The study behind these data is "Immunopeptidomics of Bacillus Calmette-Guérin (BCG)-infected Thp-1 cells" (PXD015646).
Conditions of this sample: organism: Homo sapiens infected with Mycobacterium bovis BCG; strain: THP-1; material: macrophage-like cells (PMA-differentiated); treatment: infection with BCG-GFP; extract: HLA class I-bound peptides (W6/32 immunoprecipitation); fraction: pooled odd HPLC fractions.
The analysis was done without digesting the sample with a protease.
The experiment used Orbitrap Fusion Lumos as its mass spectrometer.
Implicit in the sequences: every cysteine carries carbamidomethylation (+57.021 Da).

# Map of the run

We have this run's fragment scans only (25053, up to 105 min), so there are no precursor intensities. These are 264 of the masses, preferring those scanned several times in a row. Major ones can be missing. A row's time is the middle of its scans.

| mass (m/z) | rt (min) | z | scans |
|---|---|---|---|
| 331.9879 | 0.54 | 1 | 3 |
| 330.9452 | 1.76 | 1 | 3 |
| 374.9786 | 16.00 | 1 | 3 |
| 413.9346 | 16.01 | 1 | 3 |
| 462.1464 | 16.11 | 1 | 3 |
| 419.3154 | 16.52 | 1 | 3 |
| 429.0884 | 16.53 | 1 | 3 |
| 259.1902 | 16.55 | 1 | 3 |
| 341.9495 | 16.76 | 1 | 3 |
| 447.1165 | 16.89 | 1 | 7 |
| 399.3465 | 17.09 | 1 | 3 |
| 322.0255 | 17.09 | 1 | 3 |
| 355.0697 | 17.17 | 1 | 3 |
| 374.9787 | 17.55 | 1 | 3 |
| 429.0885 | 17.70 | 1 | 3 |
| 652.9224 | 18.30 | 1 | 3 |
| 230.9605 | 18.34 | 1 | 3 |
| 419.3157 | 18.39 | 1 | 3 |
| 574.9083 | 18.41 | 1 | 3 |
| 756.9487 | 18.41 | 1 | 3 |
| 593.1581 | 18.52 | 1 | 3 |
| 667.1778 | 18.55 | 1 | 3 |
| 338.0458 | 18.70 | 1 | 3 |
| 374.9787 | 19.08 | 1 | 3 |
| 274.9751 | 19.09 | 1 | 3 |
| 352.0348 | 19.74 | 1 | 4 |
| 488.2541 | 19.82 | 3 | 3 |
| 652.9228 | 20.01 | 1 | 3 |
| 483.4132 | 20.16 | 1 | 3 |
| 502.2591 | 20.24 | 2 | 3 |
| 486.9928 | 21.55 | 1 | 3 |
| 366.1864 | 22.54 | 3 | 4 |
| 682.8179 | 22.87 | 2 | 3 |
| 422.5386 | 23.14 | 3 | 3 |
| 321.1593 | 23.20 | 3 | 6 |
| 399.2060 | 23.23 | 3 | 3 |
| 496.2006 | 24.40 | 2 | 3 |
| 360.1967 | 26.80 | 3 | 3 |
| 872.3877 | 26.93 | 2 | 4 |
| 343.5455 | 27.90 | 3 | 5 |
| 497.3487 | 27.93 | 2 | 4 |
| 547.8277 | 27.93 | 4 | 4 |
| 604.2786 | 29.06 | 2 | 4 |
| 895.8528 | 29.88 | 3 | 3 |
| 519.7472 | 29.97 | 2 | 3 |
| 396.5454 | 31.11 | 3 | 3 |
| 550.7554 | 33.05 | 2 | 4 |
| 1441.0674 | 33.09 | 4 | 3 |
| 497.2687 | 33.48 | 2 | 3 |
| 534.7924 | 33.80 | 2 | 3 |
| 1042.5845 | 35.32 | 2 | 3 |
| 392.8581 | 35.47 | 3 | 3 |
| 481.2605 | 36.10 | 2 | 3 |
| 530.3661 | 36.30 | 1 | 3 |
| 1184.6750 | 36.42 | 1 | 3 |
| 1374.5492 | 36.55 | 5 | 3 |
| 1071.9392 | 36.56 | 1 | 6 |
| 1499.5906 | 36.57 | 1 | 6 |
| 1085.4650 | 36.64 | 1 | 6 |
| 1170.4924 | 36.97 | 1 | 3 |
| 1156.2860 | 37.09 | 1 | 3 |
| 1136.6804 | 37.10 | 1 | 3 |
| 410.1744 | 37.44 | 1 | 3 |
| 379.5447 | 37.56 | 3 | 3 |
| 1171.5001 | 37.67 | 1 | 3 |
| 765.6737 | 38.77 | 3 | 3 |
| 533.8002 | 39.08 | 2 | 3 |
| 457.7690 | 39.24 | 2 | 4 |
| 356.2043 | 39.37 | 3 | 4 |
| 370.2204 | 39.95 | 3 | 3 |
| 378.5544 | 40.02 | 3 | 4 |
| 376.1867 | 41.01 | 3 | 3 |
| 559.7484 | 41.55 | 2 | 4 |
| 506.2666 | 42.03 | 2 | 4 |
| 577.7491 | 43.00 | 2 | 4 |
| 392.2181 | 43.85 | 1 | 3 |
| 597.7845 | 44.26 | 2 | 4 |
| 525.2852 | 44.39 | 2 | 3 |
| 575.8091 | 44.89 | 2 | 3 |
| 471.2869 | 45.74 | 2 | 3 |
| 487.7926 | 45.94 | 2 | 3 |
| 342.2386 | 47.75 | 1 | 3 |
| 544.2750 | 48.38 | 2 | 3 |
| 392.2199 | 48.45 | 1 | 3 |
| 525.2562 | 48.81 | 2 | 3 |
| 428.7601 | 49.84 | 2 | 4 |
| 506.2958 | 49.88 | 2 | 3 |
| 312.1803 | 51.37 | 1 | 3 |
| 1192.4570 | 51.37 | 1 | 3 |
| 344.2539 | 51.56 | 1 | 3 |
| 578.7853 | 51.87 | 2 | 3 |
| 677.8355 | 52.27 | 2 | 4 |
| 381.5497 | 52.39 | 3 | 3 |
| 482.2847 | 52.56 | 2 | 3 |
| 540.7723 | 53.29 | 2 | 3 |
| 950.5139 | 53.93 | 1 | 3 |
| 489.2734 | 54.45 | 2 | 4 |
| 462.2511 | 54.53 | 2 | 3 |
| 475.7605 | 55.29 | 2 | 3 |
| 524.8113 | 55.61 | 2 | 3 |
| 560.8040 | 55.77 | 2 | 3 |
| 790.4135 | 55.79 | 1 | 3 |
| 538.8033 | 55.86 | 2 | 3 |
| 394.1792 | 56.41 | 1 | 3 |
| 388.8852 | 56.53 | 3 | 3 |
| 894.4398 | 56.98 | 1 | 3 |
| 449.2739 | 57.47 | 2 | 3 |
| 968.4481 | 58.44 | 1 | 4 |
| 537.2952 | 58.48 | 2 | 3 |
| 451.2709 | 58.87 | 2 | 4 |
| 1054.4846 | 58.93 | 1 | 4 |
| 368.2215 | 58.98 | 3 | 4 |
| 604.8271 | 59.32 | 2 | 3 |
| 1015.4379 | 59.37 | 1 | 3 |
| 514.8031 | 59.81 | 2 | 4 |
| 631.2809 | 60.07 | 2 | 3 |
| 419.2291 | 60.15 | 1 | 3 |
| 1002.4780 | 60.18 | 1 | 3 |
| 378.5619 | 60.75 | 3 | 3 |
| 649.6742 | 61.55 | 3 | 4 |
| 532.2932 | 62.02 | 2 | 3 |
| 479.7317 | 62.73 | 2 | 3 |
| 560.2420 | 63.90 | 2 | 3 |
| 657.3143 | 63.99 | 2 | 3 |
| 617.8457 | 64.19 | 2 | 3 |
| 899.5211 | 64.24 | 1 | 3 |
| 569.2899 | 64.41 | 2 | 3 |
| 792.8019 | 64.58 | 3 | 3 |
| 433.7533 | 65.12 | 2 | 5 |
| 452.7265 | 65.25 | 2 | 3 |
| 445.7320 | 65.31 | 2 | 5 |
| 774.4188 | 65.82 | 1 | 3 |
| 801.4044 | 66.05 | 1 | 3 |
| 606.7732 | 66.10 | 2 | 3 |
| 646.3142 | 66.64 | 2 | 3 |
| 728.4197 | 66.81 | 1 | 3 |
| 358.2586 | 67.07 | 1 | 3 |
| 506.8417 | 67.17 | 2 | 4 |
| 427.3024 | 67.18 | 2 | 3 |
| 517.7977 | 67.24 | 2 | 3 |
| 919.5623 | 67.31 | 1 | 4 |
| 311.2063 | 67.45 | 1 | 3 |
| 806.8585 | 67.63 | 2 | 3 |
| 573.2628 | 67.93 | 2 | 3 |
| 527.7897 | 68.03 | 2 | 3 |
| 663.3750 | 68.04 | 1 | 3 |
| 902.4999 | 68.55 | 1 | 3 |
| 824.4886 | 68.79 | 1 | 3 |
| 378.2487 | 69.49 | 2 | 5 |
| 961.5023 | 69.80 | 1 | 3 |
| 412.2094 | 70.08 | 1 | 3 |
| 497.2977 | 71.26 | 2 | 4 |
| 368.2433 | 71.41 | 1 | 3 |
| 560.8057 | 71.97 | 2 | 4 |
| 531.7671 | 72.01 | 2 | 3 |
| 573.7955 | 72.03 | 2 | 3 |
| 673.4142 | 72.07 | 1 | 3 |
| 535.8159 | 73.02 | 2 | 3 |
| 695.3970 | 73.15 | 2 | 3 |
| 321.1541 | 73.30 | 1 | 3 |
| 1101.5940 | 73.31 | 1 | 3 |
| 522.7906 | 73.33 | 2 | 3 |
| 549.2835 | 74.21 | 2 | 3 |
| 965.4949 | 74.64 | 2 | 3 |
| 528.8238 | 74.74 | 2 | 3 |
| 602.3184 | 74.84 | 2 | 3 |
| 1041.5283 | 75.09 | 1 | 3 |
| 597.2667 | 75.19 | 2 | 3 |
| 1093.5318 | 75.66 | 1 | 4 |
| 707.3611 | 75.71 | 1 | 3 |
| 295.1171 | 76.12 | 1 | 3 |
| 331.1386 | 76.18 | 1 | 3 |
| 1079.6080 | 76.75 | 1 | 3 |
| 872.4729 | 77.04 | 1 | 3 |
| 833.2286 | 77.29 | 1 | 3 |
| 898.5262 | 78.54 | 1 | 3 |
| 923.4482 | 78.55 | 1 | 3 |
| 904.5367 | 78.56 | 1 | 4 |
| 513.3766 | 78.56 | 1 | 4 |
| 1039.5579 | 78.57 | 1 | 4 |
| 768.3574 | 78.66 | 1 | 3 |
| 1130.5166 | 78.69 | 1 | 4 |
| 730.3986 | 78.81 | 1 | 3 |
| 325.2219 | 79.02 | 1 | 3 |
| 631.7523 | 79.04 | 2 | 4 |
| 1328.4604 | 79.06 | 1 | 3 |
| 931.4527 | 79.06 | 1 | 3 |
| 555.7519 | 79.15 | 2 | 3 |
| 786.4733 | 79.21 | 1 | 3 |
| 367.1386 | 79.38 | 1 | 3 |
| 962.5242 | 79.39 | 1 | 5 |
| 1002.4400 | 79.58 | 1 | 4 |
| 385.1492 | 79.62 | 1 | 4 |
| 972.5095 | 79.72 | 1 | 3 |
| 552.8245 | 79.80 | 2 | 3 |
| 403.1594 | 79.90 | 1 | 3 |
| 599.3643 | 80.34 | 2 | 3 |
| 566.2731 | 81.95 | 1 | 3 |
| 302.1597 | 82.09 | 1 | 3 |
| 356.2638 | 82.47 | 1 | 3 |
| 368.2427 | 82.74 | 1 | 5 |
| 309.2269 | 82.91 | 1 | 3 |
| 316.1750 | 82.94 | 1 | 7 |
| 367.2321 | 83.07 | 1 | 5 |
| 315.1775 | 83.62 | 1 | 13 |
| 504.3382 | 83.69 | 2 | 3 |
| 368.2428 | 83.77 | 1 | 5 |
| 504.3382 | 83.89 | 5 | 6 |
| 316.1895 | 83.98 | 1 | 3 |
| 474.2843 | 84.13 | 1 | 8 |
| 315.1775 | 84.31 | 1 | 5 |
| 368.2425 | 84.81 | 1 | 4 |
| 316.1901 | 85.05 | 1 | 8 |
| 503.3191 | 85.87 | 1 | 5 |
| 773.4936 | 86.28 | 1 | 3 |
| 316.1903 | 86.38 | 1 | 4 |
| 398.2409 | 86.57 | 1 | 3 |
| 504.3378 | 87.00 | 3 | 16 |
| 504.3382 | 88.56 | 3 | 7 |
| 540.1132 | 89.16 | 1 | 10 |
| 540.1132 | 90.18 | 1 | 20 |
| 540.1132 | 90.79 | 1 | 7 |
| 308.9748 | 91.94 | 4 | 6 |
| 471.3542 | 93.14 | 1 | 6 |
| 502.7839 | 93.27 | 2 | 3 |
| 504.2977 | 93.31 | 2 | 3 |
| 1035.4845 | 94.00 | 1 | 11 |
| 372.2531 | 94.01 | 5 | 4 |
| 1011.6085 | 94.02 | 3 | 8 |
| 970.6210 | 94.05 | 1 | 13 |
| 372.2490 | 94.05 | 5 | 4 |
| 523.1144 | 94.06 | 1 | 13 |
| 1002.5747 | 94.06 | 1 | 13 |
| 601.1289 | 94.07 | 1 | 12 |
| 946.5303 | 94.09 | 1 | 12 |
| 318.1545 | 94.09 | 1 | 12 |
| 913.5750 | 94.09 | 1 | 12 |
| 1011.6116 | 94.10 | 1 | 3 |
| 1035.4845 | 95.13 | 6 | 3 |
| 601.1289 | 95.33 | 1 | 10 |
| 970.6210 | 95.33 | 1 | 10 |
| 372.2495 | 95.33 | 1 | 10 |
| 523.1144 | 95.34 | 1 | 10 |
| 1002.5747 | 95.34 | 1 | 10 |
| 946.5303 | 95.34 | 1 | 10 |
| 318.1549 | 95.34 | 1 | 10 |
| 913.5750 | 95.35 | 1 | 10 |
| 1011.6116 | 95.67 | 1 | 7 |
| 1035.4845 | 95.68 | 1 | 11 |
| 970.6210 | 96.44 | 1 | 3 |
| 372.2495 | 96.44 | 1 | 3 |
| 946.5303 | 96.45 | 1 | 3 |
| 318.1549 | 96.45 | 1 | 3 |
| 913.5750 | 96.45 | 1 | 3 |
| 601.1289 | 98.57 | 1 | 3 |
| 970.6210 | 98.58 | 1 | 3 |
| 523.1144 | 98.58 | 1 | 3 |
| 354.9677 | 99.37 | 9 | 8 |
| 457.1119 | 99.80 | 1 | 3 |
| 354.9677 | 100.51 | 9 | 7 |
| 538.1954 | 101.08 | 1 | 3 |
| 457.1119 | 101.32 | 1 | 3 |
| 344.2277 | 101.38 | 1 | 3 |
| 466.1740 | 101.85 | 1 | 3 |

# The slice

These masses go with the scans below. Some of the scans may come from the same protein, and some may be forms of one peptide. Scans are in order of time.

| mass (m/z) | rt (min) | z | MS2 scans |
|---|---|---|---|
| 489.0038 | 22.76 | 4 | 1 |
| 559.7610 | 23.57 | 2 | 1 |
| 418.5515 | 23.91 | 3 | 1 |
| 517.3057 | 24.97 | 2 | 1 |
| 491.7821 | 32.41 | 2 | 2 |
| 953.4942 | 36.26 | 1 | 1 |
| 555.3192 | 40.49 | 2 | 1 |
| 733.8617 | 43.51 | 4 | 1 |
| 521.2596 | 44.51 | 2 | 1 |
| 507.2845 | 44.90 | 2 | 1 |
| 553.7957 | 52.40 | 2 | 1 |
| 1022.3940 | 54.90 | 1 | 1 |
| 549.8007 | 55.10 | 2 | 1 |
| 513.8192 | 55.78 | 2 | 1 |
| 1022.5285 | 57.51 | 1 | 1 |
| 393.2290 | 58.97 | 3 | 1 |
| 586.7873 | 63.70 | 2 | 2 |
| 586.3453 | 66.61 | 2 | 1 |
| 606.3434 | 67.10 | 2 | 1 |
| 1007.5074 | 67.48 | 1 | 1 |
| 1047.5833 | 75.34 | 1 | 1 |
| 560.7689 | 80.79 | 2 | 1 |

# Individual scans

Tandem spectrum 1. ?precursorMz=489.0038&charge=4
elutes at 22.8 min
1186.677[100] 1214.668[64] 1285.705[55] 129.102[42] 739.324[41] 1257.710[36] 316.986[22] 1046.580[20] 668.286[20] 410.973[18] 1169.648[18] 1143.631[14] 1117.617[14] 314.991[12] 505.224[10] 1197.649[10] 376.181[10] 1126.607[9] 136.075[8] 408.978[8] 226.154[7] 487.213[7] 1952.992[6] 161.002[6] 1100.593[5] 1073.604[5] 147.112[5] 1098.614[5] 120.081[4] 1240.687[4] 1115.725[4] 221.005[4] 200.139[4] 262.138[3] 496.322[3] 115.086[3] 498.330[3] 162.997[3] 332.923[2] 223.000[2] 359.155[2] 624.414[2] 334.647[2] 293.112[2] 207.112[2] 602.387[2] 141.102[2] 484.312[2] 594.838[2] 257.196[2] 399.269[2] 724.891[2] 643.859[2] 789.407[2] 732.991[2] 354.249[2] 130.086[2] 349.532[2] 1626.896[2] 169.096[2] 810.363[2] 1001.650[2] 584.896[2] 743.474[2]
Sequence: FERSKRKNPAAYENDK - confident
Peak labels: {"y1+": 147.112, "y2+": 262.138, "y3+": 376.181, "y4+": 505.224, "y5+": 668.286, "y5++": 334.647, "y6+": 739.324, "y7+": 810.363, "b8+": 1046.580, "b8+++": 349.532, "b9+": 1143.631, "b10+": 1214.668, "b11+": 1285.705, "b12++": 724.891, "b13++": 789.407, "y1-H2O+": 129.102, "y1-NH3+": 130.086, "y3-NH3+": 359.155, "y4-H2O+": 487.213, "b9-NH3+": 1126.607, "b10-NH3+": 1197.649, "a10+": 1186.677, "a11+": 1257.710, "prec+": 1952.992, "internal-PA-CO": 141.102, "internal-PA": 169.096, "internal-YE": 293.112, "Imm-F": 120.081, "Imm-Y": 136.075}

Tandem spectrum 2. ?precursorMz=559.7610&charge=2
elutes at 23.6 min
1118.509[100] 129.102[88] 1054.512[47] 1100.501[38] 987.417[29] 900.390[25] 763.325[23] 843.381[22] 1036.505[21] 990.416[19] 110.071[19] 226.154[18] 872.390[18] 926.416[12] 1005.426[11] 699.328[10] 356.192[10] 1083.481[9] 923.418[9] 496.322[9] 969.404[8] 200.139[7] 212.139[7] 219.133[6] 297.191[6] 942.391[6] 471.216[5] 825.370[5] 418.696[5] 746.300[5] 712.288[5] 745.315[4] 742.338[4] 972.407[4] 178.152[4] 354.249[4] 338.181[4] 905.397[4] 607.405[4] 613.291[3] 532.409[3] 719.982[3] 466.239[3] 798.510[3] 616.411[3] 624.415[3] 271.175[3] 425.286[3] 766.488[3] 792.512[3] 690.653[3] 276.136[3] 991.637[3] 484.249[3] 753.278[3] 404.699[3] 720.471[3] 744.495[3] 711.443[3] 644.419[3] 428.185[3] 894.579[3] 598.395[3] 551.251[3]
Sequence: KM(+15.99)TEEQHSL - confident
Peak labels: {"y2+": 219.133, "y3+": 356.192, "y4+": 484.249, "y5+": 613.291, "y6+": 742.338, "y7+": 843.381, "y8+": 990.416, "b2+": 276.136, "b6+": 763.325, "b7+": 900.390, "b8+": 987.417, "y3-H2O+": 338.181, "y4-H2O+": 466.239, "y7-H2O+": 825.370, "y8-CH4SO+": 926.416, "y8-H2O+": 972.407, "b2-CH4SO+": 212.139, "b6-CH4SO+": 699.328, "b6-H2O+": 745.315, "b6-NH3+": 746.300, "b8-CH4SO+": 923.418, "b8-H2O+": 969.404, "a7+": 872.390, "prec-NH3++": 551.251, "prec+": 1118.509, "Imm-H": 110.071}

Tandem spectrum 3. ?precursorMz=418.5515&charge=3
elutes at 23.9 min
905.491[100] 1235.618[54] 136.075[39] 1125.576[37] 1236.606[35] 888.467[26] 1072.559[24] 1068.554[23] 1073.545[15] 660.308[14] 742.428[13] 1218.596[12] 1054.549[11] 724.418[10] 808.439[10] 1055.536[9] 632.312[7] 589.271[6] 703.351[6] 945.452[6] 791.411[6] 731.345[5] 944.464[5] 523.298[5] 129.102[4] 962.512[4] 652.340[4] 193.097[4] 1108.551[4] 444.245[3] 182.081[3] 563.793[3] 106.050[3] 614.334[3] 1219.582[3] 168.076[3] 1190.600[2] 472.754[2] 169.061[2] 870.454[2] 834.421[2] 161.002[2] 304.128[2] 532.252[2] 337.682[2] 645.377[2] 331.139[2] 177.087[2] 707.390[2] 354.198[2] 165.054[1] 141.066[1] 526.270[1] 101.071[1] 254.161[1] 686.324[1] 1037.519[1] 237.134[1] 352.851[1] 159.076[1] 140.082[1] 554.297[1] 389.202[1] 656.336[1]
Sequence: QGYPREGRKY - confident
Peak labels: {"y1+": 182.081, "y4+": 523.298, "y5+": 652.340, "y6+": 808.439, "y7+": 905.491, "y8+": 1068.554, "y9+": 1125.576, "b6+": 731.345, "b8+": 944.464, "b9+": 1072.559, "y6-NH3+": 791.411, "y7-NH3+": 888.467, "y7-H2O++": 444.245, "y8-NH3++": 526.270, "y9-NH3+": 1108.551, "b2-H2O+": 168.076, "b2-NH3+": 169.061, "b3-H2O+": 331.139, "b9-H2O+": 1054.549, "b9-NH3+": 1055.536, "a1+": 101.071, "a6+": 703.351, "internal-PR": 254.161, "internal-PREGRK": 724.418, "Imm-Y": 136.075}

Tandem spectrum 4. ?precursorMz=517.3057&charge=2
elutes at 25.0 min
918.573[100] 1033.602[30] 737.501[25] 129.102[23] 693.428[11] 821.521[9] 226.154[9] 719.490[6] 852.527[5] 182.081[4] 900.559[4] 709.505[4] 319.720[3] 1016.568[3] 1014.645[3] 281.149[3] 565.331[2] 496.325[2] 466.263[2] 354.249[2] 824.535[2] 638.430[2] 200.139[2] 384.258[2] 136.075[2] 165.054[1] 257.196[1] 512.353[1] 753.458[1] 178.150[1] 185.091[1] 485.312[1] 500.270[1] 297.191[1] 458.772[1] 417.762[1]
Sequence: DPKKVGKVY - confident
Peak labels: {"y1+": 182.081, "y2+": 281.149, "y4+": 466.263, "y5+": 565.331, "y6+": 693.428, "y7+": 821.521, "y8+": 918.573, "b7+": 753.458, "b8+": 852.527, "b8-H2O++": 417.762, "a2+": 185.091, "a8+": 824.535, "prec+": 1033.602, "internal-PK": 226.154, "internal-KK": 257.196, "internal-PKK": 354.249, "internal-VGKV": 384.258, "internal-PKKVGK": 638.430, "Imm-Y": 136.075}

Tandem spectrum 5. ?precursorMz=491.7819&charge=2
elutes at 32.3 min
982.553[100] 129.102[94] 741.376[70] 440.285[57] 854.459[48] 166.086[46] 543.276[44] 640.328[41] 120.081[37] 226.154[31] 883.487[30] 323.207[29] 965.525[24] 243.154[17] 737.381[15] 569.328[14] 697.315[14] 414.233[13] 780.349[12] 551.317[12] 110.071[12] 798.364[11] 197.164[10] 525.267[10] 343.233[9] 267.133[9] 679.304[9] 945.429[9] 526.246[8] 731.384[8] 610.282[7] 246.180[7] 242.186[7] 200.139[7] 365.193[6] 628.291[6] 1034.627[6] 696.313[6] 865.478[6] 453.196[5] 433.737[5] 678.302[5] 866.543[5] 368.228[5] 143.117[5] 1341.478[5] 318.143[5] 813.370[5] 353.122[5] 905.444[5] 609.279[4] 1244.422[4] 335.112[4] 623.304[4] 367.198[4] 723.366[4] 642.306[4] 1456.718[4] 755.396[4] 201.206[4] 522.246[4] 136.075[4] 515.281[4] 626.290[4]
Sequence: KIGDEPPKV - confident
Peak labels: {"y2+": 246.180, "y3+": 343.233, "y4+": 440.285, "y5+": 569.328, "y7+": 741.376, "y8+": 854.459, "b2+": 242.186, "b4+": 414.233, "b5+": 543.276, "b6+": 640.328, "b7+": 737.381, "b8+": 865.478, "y5-H2O+": 551.317, "y7-H2O+": 723.366, "b5-H2O+": 525.267, "b5-NH3+": 526.246, "b6-NH3+": 623.304, "a5+": 515.281, "prec+": 982.553, "internal-PPK": 323.207}

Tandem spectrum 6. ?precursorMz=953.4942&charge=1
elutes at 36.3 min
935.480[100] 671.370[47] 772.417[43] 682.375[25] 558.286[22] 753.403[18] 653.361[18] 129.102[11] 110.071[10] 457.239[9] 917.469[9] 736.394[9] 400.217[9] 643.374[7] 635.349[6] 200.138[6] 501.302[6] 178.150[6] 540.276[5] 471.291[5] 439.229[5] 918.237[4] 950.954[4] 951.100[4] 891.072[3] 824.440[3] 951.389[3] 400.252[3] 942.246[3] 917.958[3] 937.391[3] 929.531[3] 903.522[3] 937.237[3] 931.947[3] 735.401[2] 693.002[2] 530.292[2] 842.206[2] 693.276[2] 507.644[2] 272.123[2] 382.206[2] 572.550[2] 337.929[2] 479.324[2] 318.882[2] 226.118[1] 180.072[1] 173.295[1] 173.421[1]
Sequence: EAAKGTLTY - confident
Peak labels: {"y6+": 682.375, "y7+": 753.403, "y8+": 824.440, "b3+": 272.123, "b4+": 400.217, "b5+": 457.239, "b6+": 558.286, "b7+": 671.370, "b8+": 772.417, "y7-H2O+": 735.401, "b4-H2O+": 382.206, "b5-H2O+": 439.229, "b6-H2O+": 540.276, "b7-H2O+": 653.361, "a6+": 530.292, "a7+": 643.374, "prec-H2O+": 935.480, "internal-AK": 200.138, "internal-KGTL": 400.252}

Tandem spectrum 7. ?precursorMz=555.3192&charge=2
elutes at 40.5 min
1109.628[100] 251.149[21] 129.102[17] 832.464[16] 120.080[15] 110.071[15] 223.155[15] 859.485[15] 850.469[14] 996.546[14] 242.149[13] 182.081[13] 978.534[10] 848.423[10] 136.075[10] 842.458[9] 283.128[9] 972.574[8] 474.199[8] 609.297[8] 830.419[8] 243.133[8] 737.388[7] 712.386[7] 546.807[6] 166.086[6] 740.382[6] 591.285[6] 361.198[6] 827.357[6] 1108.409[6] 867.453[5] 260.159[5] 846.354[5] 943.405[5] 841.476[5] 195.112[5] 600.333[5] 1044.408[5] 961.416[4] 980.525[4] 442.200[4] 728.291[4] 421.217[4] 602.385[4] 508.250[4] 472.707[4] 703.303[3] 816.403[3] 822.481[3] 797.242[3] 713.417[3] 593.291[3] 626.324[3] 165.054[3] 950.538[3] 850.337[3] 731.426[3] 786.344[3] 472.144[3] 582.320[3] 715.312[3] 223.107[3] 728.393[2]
Sequence: HLQETKLQL - confident
Peak labels: {"y2+": 260.159, "y5+": 602.385, "y6+": 731.426, "y7+": 859.485, "y8+": 972.574, "b2+": 251.149, "b4+": 508.250, "b5+": 609.297, "b6+": 737.388, "b7+": 850.469, "b8+": 978.534, "y2-H2O+": 242.149, "y2-NH3+": 243.133, "y6-H2O+": 713.417, "y7-H2O+": 841.476, "y7-NH3+": 842.458, "b3-H2O+": 361.198, "b5-H2O+": 591.285, "b7-H2O+": 832.464, "a2+": 223.155, "a7+": 822.481, "a8+": 950.538, "prec-NH3++": 546.807, "prec+": 1109.628, "Imm-H": 110.071}

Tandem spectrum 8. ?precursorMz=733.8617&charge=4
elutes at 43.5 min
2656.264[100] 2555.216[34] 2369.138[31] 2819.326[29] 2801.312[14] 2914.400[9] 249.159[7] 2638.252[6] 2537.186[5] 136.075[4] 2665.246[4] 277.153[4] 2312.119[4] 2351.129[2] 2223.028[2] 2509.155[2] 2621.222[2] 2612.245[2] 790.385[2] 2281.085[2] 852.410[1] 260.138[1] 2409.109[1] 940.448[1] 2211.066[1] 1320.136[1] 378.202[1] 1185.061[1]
Sequence: IYTWGTEEFERSKRKNPAAYENDK - probable
Peak labels: {"y18+": 2211.066, "y19+": 2312.119, "y20+": 2369.138, "y20+++": 790.385, "y21+": 2555.216, "y21+++": 852.410, "y22+": 2656.264, "y23+": 2819.326, "y23+++": 940.448, "b2+": 277.153, "b3+": 378.202, "y20-H2O+": 2351.129, "y21-H2O+": 2537.186, "y22-H2O+": 2638.252, "y23-H2O+": 2801.312, "a2+": 249.159, "Imm-Y": 136.075}

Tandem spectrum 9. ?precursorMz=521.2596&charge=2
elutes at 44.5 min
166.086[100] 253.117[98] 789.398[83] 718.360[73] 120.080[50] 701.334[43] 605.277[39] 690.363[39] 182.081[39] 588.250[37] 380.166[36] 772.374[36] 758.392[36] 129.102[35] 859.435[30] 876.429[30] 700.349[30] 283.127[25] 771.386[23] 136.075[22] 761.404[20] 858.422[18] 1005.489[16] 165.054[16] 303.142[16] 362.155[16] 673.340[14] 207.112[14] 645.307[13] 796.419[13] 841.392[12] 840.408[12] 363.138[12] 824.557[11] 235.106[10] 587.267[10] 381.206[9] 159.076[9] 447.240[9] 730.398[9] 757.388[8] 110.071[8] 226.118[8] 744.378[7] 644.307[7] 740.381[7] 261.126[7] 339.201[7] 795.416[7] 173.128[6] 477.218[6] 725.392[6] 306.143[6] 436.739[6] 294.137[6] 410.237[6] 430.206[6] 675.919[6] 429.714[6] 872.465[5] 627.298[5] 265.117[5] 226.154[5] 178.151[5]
Sequence: QNHPQLASF - confident
Peak labels: {"y1+": 166.086, "y2+": 253.117, "b3+": 380.166, "b4+": 477.218, "b5+": 605.277, "b5++": 303.142, "b6+": 718.360, "b7+": 789.398, "b8+": 876.429, "y2-H2O+": 235.106, "y3-H2O+": 306.143, "b3-H2O+": 362.155, "b3-NH3+": 363.138, "b5-H2O+": 587.267, "b5-NH3+": 588.250, "b5-H2O++": 294.137, "b6-H2O+": 700.349, "b6-NH3+": 701.334, "b7-H2O+": 771.386, "b7-NH3+": 772.374, "b8-H2O+": 858.422, "b8-H2O++": 429.714, "b8-NH3++": 430.206, "a6+": 690.363, "a7+": 761.404, "internal-AS": 159.076, "internal-PQ": 226.118, "internal-PQL": 339.201, "internal-PQLA": 410.237, "Imm-H": 110.071, "Imm-F": 120.080}

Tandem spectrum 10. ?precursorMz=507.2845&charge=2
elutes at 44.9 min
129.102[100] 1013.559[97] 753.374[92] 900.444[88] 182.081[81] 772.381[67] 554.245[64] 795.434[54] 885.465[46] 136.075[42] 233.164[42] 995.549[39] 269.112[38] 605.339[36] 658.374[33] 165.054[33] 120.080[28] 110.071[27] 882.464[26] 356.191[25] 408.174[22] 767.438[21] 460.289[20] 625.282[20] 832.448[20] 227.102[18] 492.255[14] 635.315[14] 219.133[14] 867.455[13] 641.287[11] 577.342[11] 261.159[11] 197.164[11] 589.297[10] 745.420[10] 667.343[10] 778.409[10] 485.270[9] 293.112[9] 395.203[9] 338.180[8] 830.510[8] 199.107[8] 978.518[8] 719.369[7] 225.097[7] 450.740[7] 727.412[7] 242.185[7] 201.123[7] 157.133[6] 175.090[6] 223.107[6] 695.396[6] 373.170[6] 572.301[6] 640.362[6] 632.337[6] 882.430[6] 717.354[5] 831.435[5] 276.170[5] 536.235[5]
Sequence: KLSDTLHSL - confident
Peak labels: {"y2+": 219.133, "y3+": 356.191, "y7+": 772.381, "y8+": 885.465, "b2+": 242.185, "b6+": 658.374, "b7+": 795.434, "b8+": 882.464, "y2-H2O+": 201.123, "y3-H2O+": 338.180, "y6-H2O+": 667.343, "y8-H2O+": 867.455, "b6-H2O+": 640.362, "b7-NH3+": 778.409, "a7+": 767.438, "prec+": 1013.559, "Imm-H": 110.071}

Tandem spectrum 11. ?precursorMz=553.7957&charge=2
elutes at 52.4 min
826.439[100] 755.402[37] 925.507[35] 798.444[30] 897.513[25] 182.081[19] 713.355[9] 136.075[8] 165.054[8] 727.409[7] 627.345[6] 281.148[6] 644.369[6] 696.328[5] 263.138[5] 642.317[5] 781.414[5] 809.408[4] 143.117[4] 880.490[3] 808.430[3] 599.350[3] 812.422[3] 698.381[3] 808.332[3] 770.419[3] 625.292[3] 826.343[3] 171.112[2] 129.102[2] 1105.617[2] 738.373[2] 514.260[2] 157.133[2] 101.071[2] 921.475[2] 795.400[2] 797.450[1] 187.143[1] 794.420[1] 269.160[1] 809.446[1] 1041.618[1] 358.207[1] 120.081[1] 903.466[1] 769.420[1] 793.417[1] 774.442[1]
Sequence: LDRELQAVY - confident
Peak labels: {"y1+": 182.081, "y2+": 281.148, "b4+": 514.260, "b5+": 627.345, "b6+": 755.402, "b7+": 826.439, "b8+": 925.507, "y2-H2O+": 263.138, "b6-NH3+": 738.373, "b7-H2O+": 808.430, "b7-NH3+": 809.408, "a5+": 599.350, "a6+": 727.409, "a7+": 798.444, "a8+": 897.513, "internal-AV-CO": 143.117, "internal-AV": 171.112, "Imm-Q": 101.071, "Imm-Y": 136.075}

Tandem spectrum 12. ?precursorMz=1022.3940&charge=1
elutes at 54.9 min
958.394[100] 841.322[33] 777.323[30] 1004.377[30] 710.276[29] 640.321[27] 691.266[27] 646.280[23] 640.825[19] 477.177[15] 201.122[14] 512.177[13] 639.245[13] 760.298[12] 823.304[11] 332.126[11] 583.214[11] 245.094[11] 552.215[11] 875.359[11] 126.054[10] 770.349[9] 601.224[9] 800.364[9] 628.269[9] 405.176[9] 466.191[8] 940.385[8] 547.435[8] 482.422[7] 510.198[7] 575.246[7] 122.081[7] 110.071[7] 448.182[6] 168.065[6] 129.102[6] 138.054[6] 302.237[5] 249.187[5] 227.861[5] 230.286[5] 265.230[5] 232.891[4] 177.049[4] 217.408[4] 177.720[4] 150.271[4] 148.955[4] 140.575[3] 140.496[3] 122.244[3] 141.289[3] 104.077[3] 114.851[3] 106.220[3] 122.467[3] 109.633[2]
Sequence: M(+15.99)PSYGSAMY - confident
Peak labels: {"y6+": 691.266, "y8+": 875.359, "b2+": 245.094, "b3+": 332.126, "b5+": 552.215, "b6+": 639.245, "b7+": 710.276, "b8+": 841.322, "y5-H2O+": 510.198, "y7-H2O+": 760.298, "b4-H2O+": 477.177, "b6-CH4SO+": 575.246, "b7-CH4SO+": 646.280, "b8-CH4SO+": 777.323, "b8-H2O+": 823.304, "prec-CH4SO+": 958.394, "prec-H2O+": 1004.377, "internal-PSYG": 405.176}

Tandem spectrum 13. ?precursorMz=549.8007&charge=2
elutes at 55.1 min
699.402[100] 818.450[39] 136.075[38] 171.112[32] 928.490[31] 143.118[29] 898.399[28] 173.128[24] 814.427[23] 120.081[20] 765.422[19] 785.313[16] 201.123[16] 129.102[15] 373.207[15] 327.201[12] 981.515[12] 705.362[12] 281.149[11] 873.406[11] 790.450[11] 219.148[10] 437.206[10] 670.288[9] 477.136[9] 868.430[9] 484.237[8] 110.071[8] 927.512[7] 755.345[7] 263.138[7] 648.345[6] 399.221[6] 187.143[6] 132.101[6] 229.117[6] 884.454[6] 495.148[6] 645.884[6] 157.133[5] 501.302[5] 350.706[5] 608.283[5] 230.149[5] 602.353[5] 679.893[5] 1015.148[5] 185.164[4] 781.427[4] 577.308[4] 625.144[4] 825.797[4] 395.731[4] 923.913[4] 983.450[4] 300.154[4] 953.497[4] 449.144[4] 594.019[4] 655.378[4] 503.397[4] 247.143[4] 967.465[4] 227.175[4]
Sequence: GLYSRQLYV - confident
Peak labels: {"y2+": 281.149, "y6+": 765.422, "y7+": 928.490, "b2+": 171.112, "b5+": 577.308, "b6+": 705.362, "b7+": 818.450, "b8+": 981.515, "y2-H2O+": 263.138, "a2+": 143.118, "a7+": 790.450, "Imm-Y": 136.075}

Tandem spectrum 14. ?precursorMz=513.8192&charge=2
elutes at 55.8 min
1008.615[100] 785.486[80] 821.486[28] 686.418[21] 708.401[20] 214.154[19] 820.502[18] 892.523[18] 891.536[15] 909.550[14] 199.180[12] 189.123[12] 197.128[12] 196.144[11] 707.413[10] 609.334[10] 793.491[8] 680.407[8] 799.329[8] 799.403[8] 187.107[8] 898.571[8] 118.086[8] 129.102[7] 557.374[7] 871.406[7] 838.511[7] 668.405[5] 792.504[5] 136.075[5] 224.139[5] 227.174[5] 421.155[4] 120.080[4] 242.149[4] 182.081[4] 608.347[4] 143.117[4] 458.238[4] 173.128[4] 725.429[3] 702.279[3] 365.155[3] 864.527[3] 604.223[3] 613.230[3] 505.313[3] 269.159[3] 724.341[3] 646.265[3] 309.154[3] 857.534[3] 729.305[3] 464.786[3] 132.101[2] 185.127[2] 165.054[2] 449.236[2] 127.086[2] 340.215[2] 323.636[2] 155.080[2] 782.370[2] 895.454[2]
Sequence: QIVERVIAV - confident
Peak labels: {"y1+": 118.086, "y2+": 189.123, "y5+": 557.374, "y6+": 686.418, "y7+": 785.486, "y8+": 898.571, "b2+": 242.149, "b6+": 725.429, "b7+": 838.511, "b8+": 909.550, "y6-H2O+": 668.405, "b2-H2O+": 224.139, "b5-H2O+": 608.347, "b5-NH3+": 609.334, "b6-H2O+": 707.413, "b6-NH3+": 708.401, "b7-H2O+": 820.502, "b7-NH3+": 821.486, "b8-H2O+": 891.536, "b8-NH3+": 892.523, "a2+": 214.154, "internal-IA": 185.127}

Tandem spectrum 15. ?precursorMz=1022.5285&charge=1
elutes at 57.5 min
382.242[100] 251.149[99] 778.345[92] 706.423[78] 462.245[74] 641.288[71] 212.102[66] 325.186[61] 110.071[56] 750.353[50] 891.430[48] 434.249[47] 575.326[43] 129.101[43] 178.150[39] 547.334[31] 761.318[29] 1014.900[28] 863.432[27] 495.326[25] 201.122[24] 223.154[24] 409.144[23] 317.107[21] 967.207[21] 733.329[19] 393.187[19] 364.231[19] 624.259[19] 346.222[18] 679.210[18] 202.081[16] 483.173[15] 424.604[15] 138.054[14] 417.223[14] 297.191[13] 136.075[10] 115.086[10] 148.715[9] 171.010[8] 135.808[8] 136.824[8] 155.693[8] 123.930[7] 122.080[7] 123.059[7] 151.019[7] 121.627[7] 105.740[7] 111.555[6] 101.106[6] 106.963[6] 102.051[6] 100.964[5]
Sequence: NSDPNLHLL - confident
Peak labels: {"y3+": 382.242, "y4+": 495.326, "y6+": 706.423, "b2+": 202.081, "b3+": 317.107, "b6+": 641.288, "b7+": 778.345, "b8+": 891.430, "y3-H2O+": 364.231, "b6-NH3+": 624.259, "b7-NH3+": 761.318, "a7+": 750.353, "a8+": 863.432, "internal-PNL": 325.186, "internal-PNLH": 462.245, "internal-PNLHL": 575.326, "Imm-H": 110.071}

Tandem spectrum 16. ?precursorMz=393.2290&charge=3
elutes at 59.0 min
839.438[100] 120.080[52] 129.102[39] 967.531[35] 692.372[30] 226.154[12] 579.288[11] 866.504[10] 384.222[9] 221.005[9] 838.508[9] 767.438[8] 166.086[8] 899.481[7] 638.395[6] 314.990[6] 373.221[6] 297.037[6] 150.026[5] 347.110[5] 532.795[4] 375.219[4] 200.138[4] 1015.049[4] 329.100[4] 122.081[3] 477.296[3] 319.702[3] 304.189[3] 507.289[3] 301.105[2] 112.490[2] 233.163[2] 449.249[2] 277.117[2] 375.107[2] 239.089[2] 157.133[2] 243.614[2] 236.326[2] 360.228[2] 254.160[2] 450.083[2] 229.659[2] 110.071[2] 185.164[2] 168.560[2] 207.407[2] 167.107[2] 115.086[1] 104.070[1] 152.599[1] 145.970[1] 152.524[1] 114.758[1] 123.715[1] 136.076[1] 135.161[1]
Sequence: LPKFLERQF - confident
Peak labels: {"y1+": 166.086, "y4+": 579.288, "y5+": 692.372, "y6+": 839.438, "y7+": 967.531, "y8++": 532.795, "y2-NH3+": 277.117, "internal-PK": 226.154, "internal-PKF": 373.221, "Imm-F": 120.080}

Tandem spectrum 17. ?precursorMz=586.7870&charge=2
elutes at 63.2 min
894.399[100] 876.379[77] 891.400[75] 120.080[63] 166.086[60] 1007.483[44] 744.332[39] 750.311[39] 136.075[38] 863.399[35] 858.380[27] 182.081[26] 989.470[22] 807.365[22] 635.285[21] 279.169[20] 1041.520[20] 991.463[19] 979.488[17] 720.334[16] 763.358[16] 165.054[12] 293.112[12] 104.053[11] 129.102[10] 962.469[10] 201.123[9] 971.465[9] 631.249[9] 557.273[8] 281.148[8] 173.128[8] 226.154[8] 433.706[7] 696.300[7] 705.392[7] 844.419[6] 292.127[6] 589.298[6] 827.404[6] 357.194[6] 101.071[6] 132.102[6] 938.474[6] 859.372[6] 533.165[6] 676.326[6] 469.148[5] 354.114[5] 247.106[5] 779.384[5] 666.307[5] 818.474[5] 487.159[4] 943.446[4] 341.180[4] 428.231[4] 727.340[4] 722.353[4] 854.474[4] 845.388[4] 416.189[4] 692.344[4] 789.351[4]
Sequence: MPKAEYSSLF - confident
Peak labels: {"y1+": 166.086, "y2+": 279.169, "y9+": 1041.520, "b3+": 357.194, "b4+": 428.231, "b5+": 557.273, "b6+": 720.334, "b7+": 807.365, "b8+": 894.399, "b9+": 1007.483, "b7-H2O+": 789.351, "b9-H2O+": 989.470, "a6+": 692.344, "a9+": 979.488, "internal-SL-CO": 173.128, "internal-SL": 201.123, "internal-PK": 226.154, "internal-EY": 293.112, "internal-PKAEY": 589.298, "internal-PKAEYS": 676.326, "Imm-M": 104.053, "Imm-F": 120.080, "Imm-Y": 136.075}

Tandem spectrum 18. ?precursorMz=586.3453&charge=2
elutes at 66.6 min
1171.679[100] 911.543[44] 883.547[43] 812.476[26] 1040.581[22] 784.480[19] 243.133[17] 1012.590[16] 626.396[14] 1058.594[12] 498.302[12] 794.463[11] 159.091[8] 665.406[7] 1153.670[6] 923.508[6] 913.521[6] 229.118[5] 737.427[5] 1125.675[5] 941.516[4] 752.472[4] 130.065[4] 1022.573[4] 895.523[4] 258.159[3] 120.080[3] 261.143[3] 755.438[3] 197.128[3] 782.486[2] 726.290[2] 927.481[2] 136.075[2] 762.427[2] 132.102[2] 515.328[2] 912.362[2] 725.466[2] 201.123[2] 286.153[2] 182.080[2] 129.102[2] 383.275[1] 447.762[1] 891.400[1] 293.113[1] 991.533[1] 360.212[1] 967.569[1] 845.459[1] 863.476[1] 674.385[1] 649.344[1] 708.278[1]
Sequence: RLLDKWVEL - confident
Peak labels: {"y1+": 132.102, "y2+": 261.143, "y3+": 360.212, "y5+": 674.385, "b3+": 383.275, "b4+": 498.302, "b5+": 626.396, "b6+": 812.476, "b7+": 911.543, "b8+": 1040.581, "y2-H2O+": 243.133, "b6-H2O+": 794.463, "b7-NH3++": 447.762, "b8-H2O+": 1022.573, "a6+": 784.480, "a7+": 883.547, "a8+": 1012.590, "prec+": 1171.679, "Imm-W": 159.091}
Further peaks fit a co-eluting peptide: LPHPFGLTQY, charge 2, m/z 586.81; its peaks: y1+ 182.080, b6+ 649.344, b7+ 762.427, b8+ 863.476, b9+ 991.533

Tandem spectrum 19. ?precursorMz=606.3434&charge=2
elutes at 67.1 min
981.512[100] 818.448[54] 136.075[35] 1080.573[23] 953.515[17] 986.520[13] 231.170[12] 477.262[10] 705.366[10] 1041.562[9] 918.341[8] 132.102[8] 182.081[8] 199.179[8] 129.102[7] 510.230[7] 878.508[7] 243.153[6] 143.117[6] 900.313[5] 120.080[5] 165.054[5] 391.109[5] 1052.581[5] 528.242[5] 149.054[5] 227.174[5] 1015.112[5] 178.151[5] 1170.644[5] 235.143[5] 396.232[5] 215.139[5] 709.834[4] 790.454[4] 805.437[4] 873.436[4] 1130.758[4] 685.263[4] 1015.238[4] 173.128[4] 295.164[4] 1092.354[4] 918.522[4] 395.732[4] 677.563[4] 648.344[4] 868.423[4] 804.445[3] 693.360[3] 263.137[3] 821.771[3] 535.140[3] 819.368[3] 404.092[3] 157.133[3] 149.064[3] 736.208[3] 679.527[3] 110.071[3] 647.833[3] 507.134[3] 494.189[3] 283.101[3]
Relative to scan 13, this peptide measures about 113.09 Da heavier. The peaks in common include that scan's b6+, b7+ and b8+. Shifted by that mass: that scan's y6+ to 878.508 (y7+ here), y7+ to 1041.562 (y8+ here).
Sequence: GLYSRQLYVL - confident
Peak labels: {"y1+": 132.102, "y2+": 231.170, "y7+": 878.508, "y8+": 1041.562, "b6+": 705.366, "b7+": 818.448, "b8+": 981.512, "b9+": 1080.573, "a2+": 143.117, "a7+": 790.454, "a8+": 953.515, "a9+": 1052.581, "internal-YV-CO": 235.143, "internal-YV": 263.137, "Imm-Y": 136.075}

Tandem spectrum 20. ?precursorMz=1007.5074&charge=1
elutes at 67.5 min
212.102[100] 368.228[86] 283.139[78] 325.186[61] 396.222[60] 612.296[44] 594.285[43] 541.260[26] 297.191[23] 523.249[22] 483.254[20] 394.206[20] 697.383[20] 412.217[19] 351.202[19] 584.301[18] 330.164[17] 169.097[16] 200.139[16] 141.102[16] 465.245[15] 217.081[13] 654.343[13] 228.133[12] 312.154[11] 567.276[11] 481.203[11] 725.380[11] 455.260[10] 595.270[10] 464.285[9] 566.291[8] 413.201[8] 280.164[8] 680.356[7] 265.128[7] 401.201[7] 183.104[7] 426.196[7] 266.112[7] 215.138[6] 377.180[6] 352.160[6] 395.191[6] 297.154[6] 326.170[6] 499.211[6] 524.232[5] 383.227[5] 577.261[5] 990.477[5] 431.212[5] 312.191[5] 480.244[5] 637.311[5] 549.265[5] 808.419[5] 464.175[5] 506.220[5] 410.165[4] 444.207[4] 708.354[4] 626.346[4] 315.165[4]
Sequence: APNISEITY - confident
Peak labels: {"b2+": 169.097, "b3+": 283.139, "b4+": 396.222, "b5+": 483.254, "b6+": 612.296, "b7+": 725.380, "b5-H2O+": 465.245, "b6-H2O+": 594.285, "b6-NH3+": 595.270, "b7-NH3+": 708.354, "b8-H2O+": 808.419, "a2+": 141.102, "a4+": 368.228, "a5+": 455.260, "a6+": 584.301, "a7+": 697.383, "prec-NH3+": 990.477, "internal-NIS-H2O": 297.154, "internal-ISE-H2O": 312.154, "internal-NIS": 315.165, "internal-PNI": 325.186, "internal-ISE": 330.164, "internal-PNIS": 412.217, "internal-SEIT": 431.212, "internal-NISE": 444.207, "internal-PNISE": 541.260, "internal-PNISEI": 654.343}

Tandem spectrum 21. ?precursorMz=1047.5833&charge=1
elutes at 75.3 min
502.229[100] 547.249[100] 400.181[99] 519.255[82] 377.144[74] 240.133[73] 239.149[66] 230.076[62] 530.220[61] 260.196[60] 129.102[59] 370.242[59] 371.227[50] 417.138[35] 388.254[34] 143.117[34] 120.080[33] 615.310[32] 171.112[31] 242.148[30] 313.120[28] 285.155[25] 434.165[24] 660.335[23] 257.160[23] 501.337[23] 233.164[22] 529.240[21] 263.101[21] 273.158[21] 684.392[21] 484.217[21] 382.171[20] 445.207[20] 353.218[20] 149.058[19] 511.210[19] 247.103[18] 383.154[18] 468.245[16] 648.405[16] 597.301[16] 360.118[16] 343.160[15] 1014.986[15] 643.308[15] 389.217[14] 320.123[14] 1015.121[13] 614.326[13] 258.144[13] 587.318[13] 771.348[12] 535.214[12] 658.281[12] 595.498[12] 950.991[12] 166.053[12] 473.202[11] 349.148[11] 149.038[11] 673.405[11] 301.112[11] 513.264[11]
Sequence: GLNDFIQKI - confident
Peak labels: {"y2+": 260.196, "y3+": 388.254, "y4+": 501.337, "y5+": 648.405, "b2+": 171.112, "b3+": 285.155, "b4+": 400.181, "b5+": 547.249, "b6+": 660.335, "y3-H2O+": 370.242, "b4-H2O+": 382.171, "b4-NH3+": 383.154, "b5-H2O+": 529.240, "b5-NH3+": 530.220, "b6-NH3+": 643.308, "a2+": 143.117, "a3+": 257.160, "a5+": 519.255, "internal-LND": 343.160, "internal-NDF": 377.144, "internal-FIQ": 389.217, "Imm-F": 120.080}

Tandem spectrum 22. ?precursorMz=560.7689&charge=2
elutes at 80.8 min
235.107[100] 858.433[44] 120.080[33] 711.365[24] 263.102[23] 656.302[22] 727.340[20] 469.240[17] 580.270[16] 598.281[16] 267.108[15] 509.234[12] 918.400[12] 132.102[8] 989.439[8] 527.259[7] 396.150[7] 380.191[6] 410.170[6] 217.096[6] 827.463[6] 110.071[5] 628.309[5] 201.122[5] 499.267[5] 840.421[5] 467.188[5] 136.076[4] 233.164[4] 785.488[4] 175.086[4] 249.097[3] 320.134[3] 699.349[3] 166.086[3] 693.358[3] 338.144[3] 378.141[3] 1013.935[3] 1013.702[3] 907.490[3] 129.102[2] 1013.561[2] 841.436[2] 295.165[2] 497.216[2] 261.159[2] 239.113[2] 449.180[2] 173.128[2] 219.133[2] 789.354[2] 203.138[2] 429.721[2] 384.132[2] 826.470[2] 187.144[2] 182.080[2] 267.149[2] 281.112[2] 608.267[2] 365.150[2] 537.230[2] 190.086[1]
Sequence: DFFLEHEAL - confident
Peak labels: {"y1+": 132.102, "y2+": 203.138, "y4+": 469.240, "y5+": 598.281, "y6+": 711.365, "y7+": 858.433, "y7++": 429.721, "b2+": 263.102, "b3+": 410.170, "b6+": 789.354, "b7+": 918.400, "b8+": 989.439, "y5-H2O+": 580.270, "y6-H2O+": 693.358, "y7-H2O+": 840.421, "a2+": 235.107, "internal-FL-CO": 233.164, "internal-EH-CO": 239.113, "internal-EH-H2O": 249.097, "internal-FL": 261.159, "internal-EH": 267.108, "internal-HEA-H2O": 320.134, "internal-HEA": 338.144, "internal-EHE-H2O": 378.141, "internal-LEH": 380.191, "internal-EHE": 396.150, "internal-EHEA": 467.188, "internal-LEHE": 509.234, "internal-FLEH": 527.259, "Imm-H": 110.071, "Imm-F": 120.080}

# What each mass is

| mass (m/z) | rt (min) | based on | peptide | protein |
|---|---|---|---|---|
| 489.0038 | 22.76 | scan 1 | FERSKRKNPAAYENDK | UQCRQ |
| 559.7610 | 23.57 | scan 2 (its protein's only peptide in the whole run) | KM(+15.99)TEEQHSL | IFT74 (rests on one peptide) |
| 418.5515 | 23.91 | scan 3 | QGYPREGRKY | XRN2 |
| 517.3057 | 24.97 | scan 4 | DPKKVGKVY | MAPKBP1 |
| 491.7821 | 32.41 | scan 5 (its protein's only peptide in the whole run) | KIGDEPPKV | MLF1 (rests on one peptide) |
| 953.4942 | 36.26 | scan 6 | EAAKGTLTY | SGK1 |
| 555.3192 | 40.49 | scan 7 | HLQETKLQL | KIF11 |
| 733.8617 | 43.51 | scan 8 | IYTWGTEEFERSKRKNPAAYENDK | UQCRQ |
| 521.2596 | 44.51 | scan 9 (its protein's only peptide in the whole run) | QNHPQLASF | TSPYL5 (rests on one peptide) |
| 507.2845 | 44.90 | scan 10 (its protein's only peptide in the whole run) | KLSDTLHSL | CHTF18 (rests on one peptide) |
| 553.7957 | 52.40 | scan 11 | LDRELQAVY | FAT1 |
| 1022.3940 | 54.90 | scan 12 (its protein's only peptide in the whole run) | M(+15.99)PSYGSAMY | HIVEP3 (rests on one peptide) |
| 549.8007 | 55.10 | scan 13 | GLYSRQLYV | UBA1 |
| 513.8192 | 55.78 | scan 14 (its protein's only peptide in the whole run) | QIVERVIAV | CHD2 (rests on one peptide) |
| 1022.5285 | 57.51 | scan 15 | NSDPNLHLL | NIBAN2 |
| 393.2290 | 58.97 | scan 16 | LPKFLERQF | SLCO2B1 |
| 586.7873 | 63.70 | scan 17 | MPKAEYSSLF | DDX60 |
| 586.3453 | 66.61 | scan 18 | RLLDKWVEL | MAPKBP1 |
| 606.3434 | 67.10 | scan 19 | GLYSRQLYVL | UBA1 |
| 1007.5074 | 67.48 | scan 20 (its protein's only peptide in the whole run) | APNISEITY | SLAMF8 (rests on one peptide) |
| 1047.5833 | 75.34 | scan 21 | GLNDFIQKI | SGK1 |
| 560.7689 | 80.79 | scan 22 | DFFLEHEAL | EIF2B5 |

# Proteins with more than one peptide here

- Scans 1 and 8: 2 peptides of Cytochrome b-c1 complex subunit 8 (UQCRQ, O14949, Homo sapiens). These scans cover residues 59-82 of its 82 residues.
- Scans 4 and 18: 2 peptides of Mitogen-activated protein kinase-binding protein 1 (MAPKBP1, O60336, Homo sapiens). These scans cover residues 264-272 and 375-383 of its 1514 residues.
- Scans 6 and 21: 2 peptides of Serine/threonine-protein kinase Sgk1 (SGK1, O00141, Homo sapiens). These scans cover residues 6-14 and 34-42 of its 431 residues.
- Scans 13 and 19: 2 peptides of Ubiquitin-like modifier-activating enzyme 1 (UBA1, P22314, Homo sapiens). These scans cover residues 53-62 of its 1058 residues.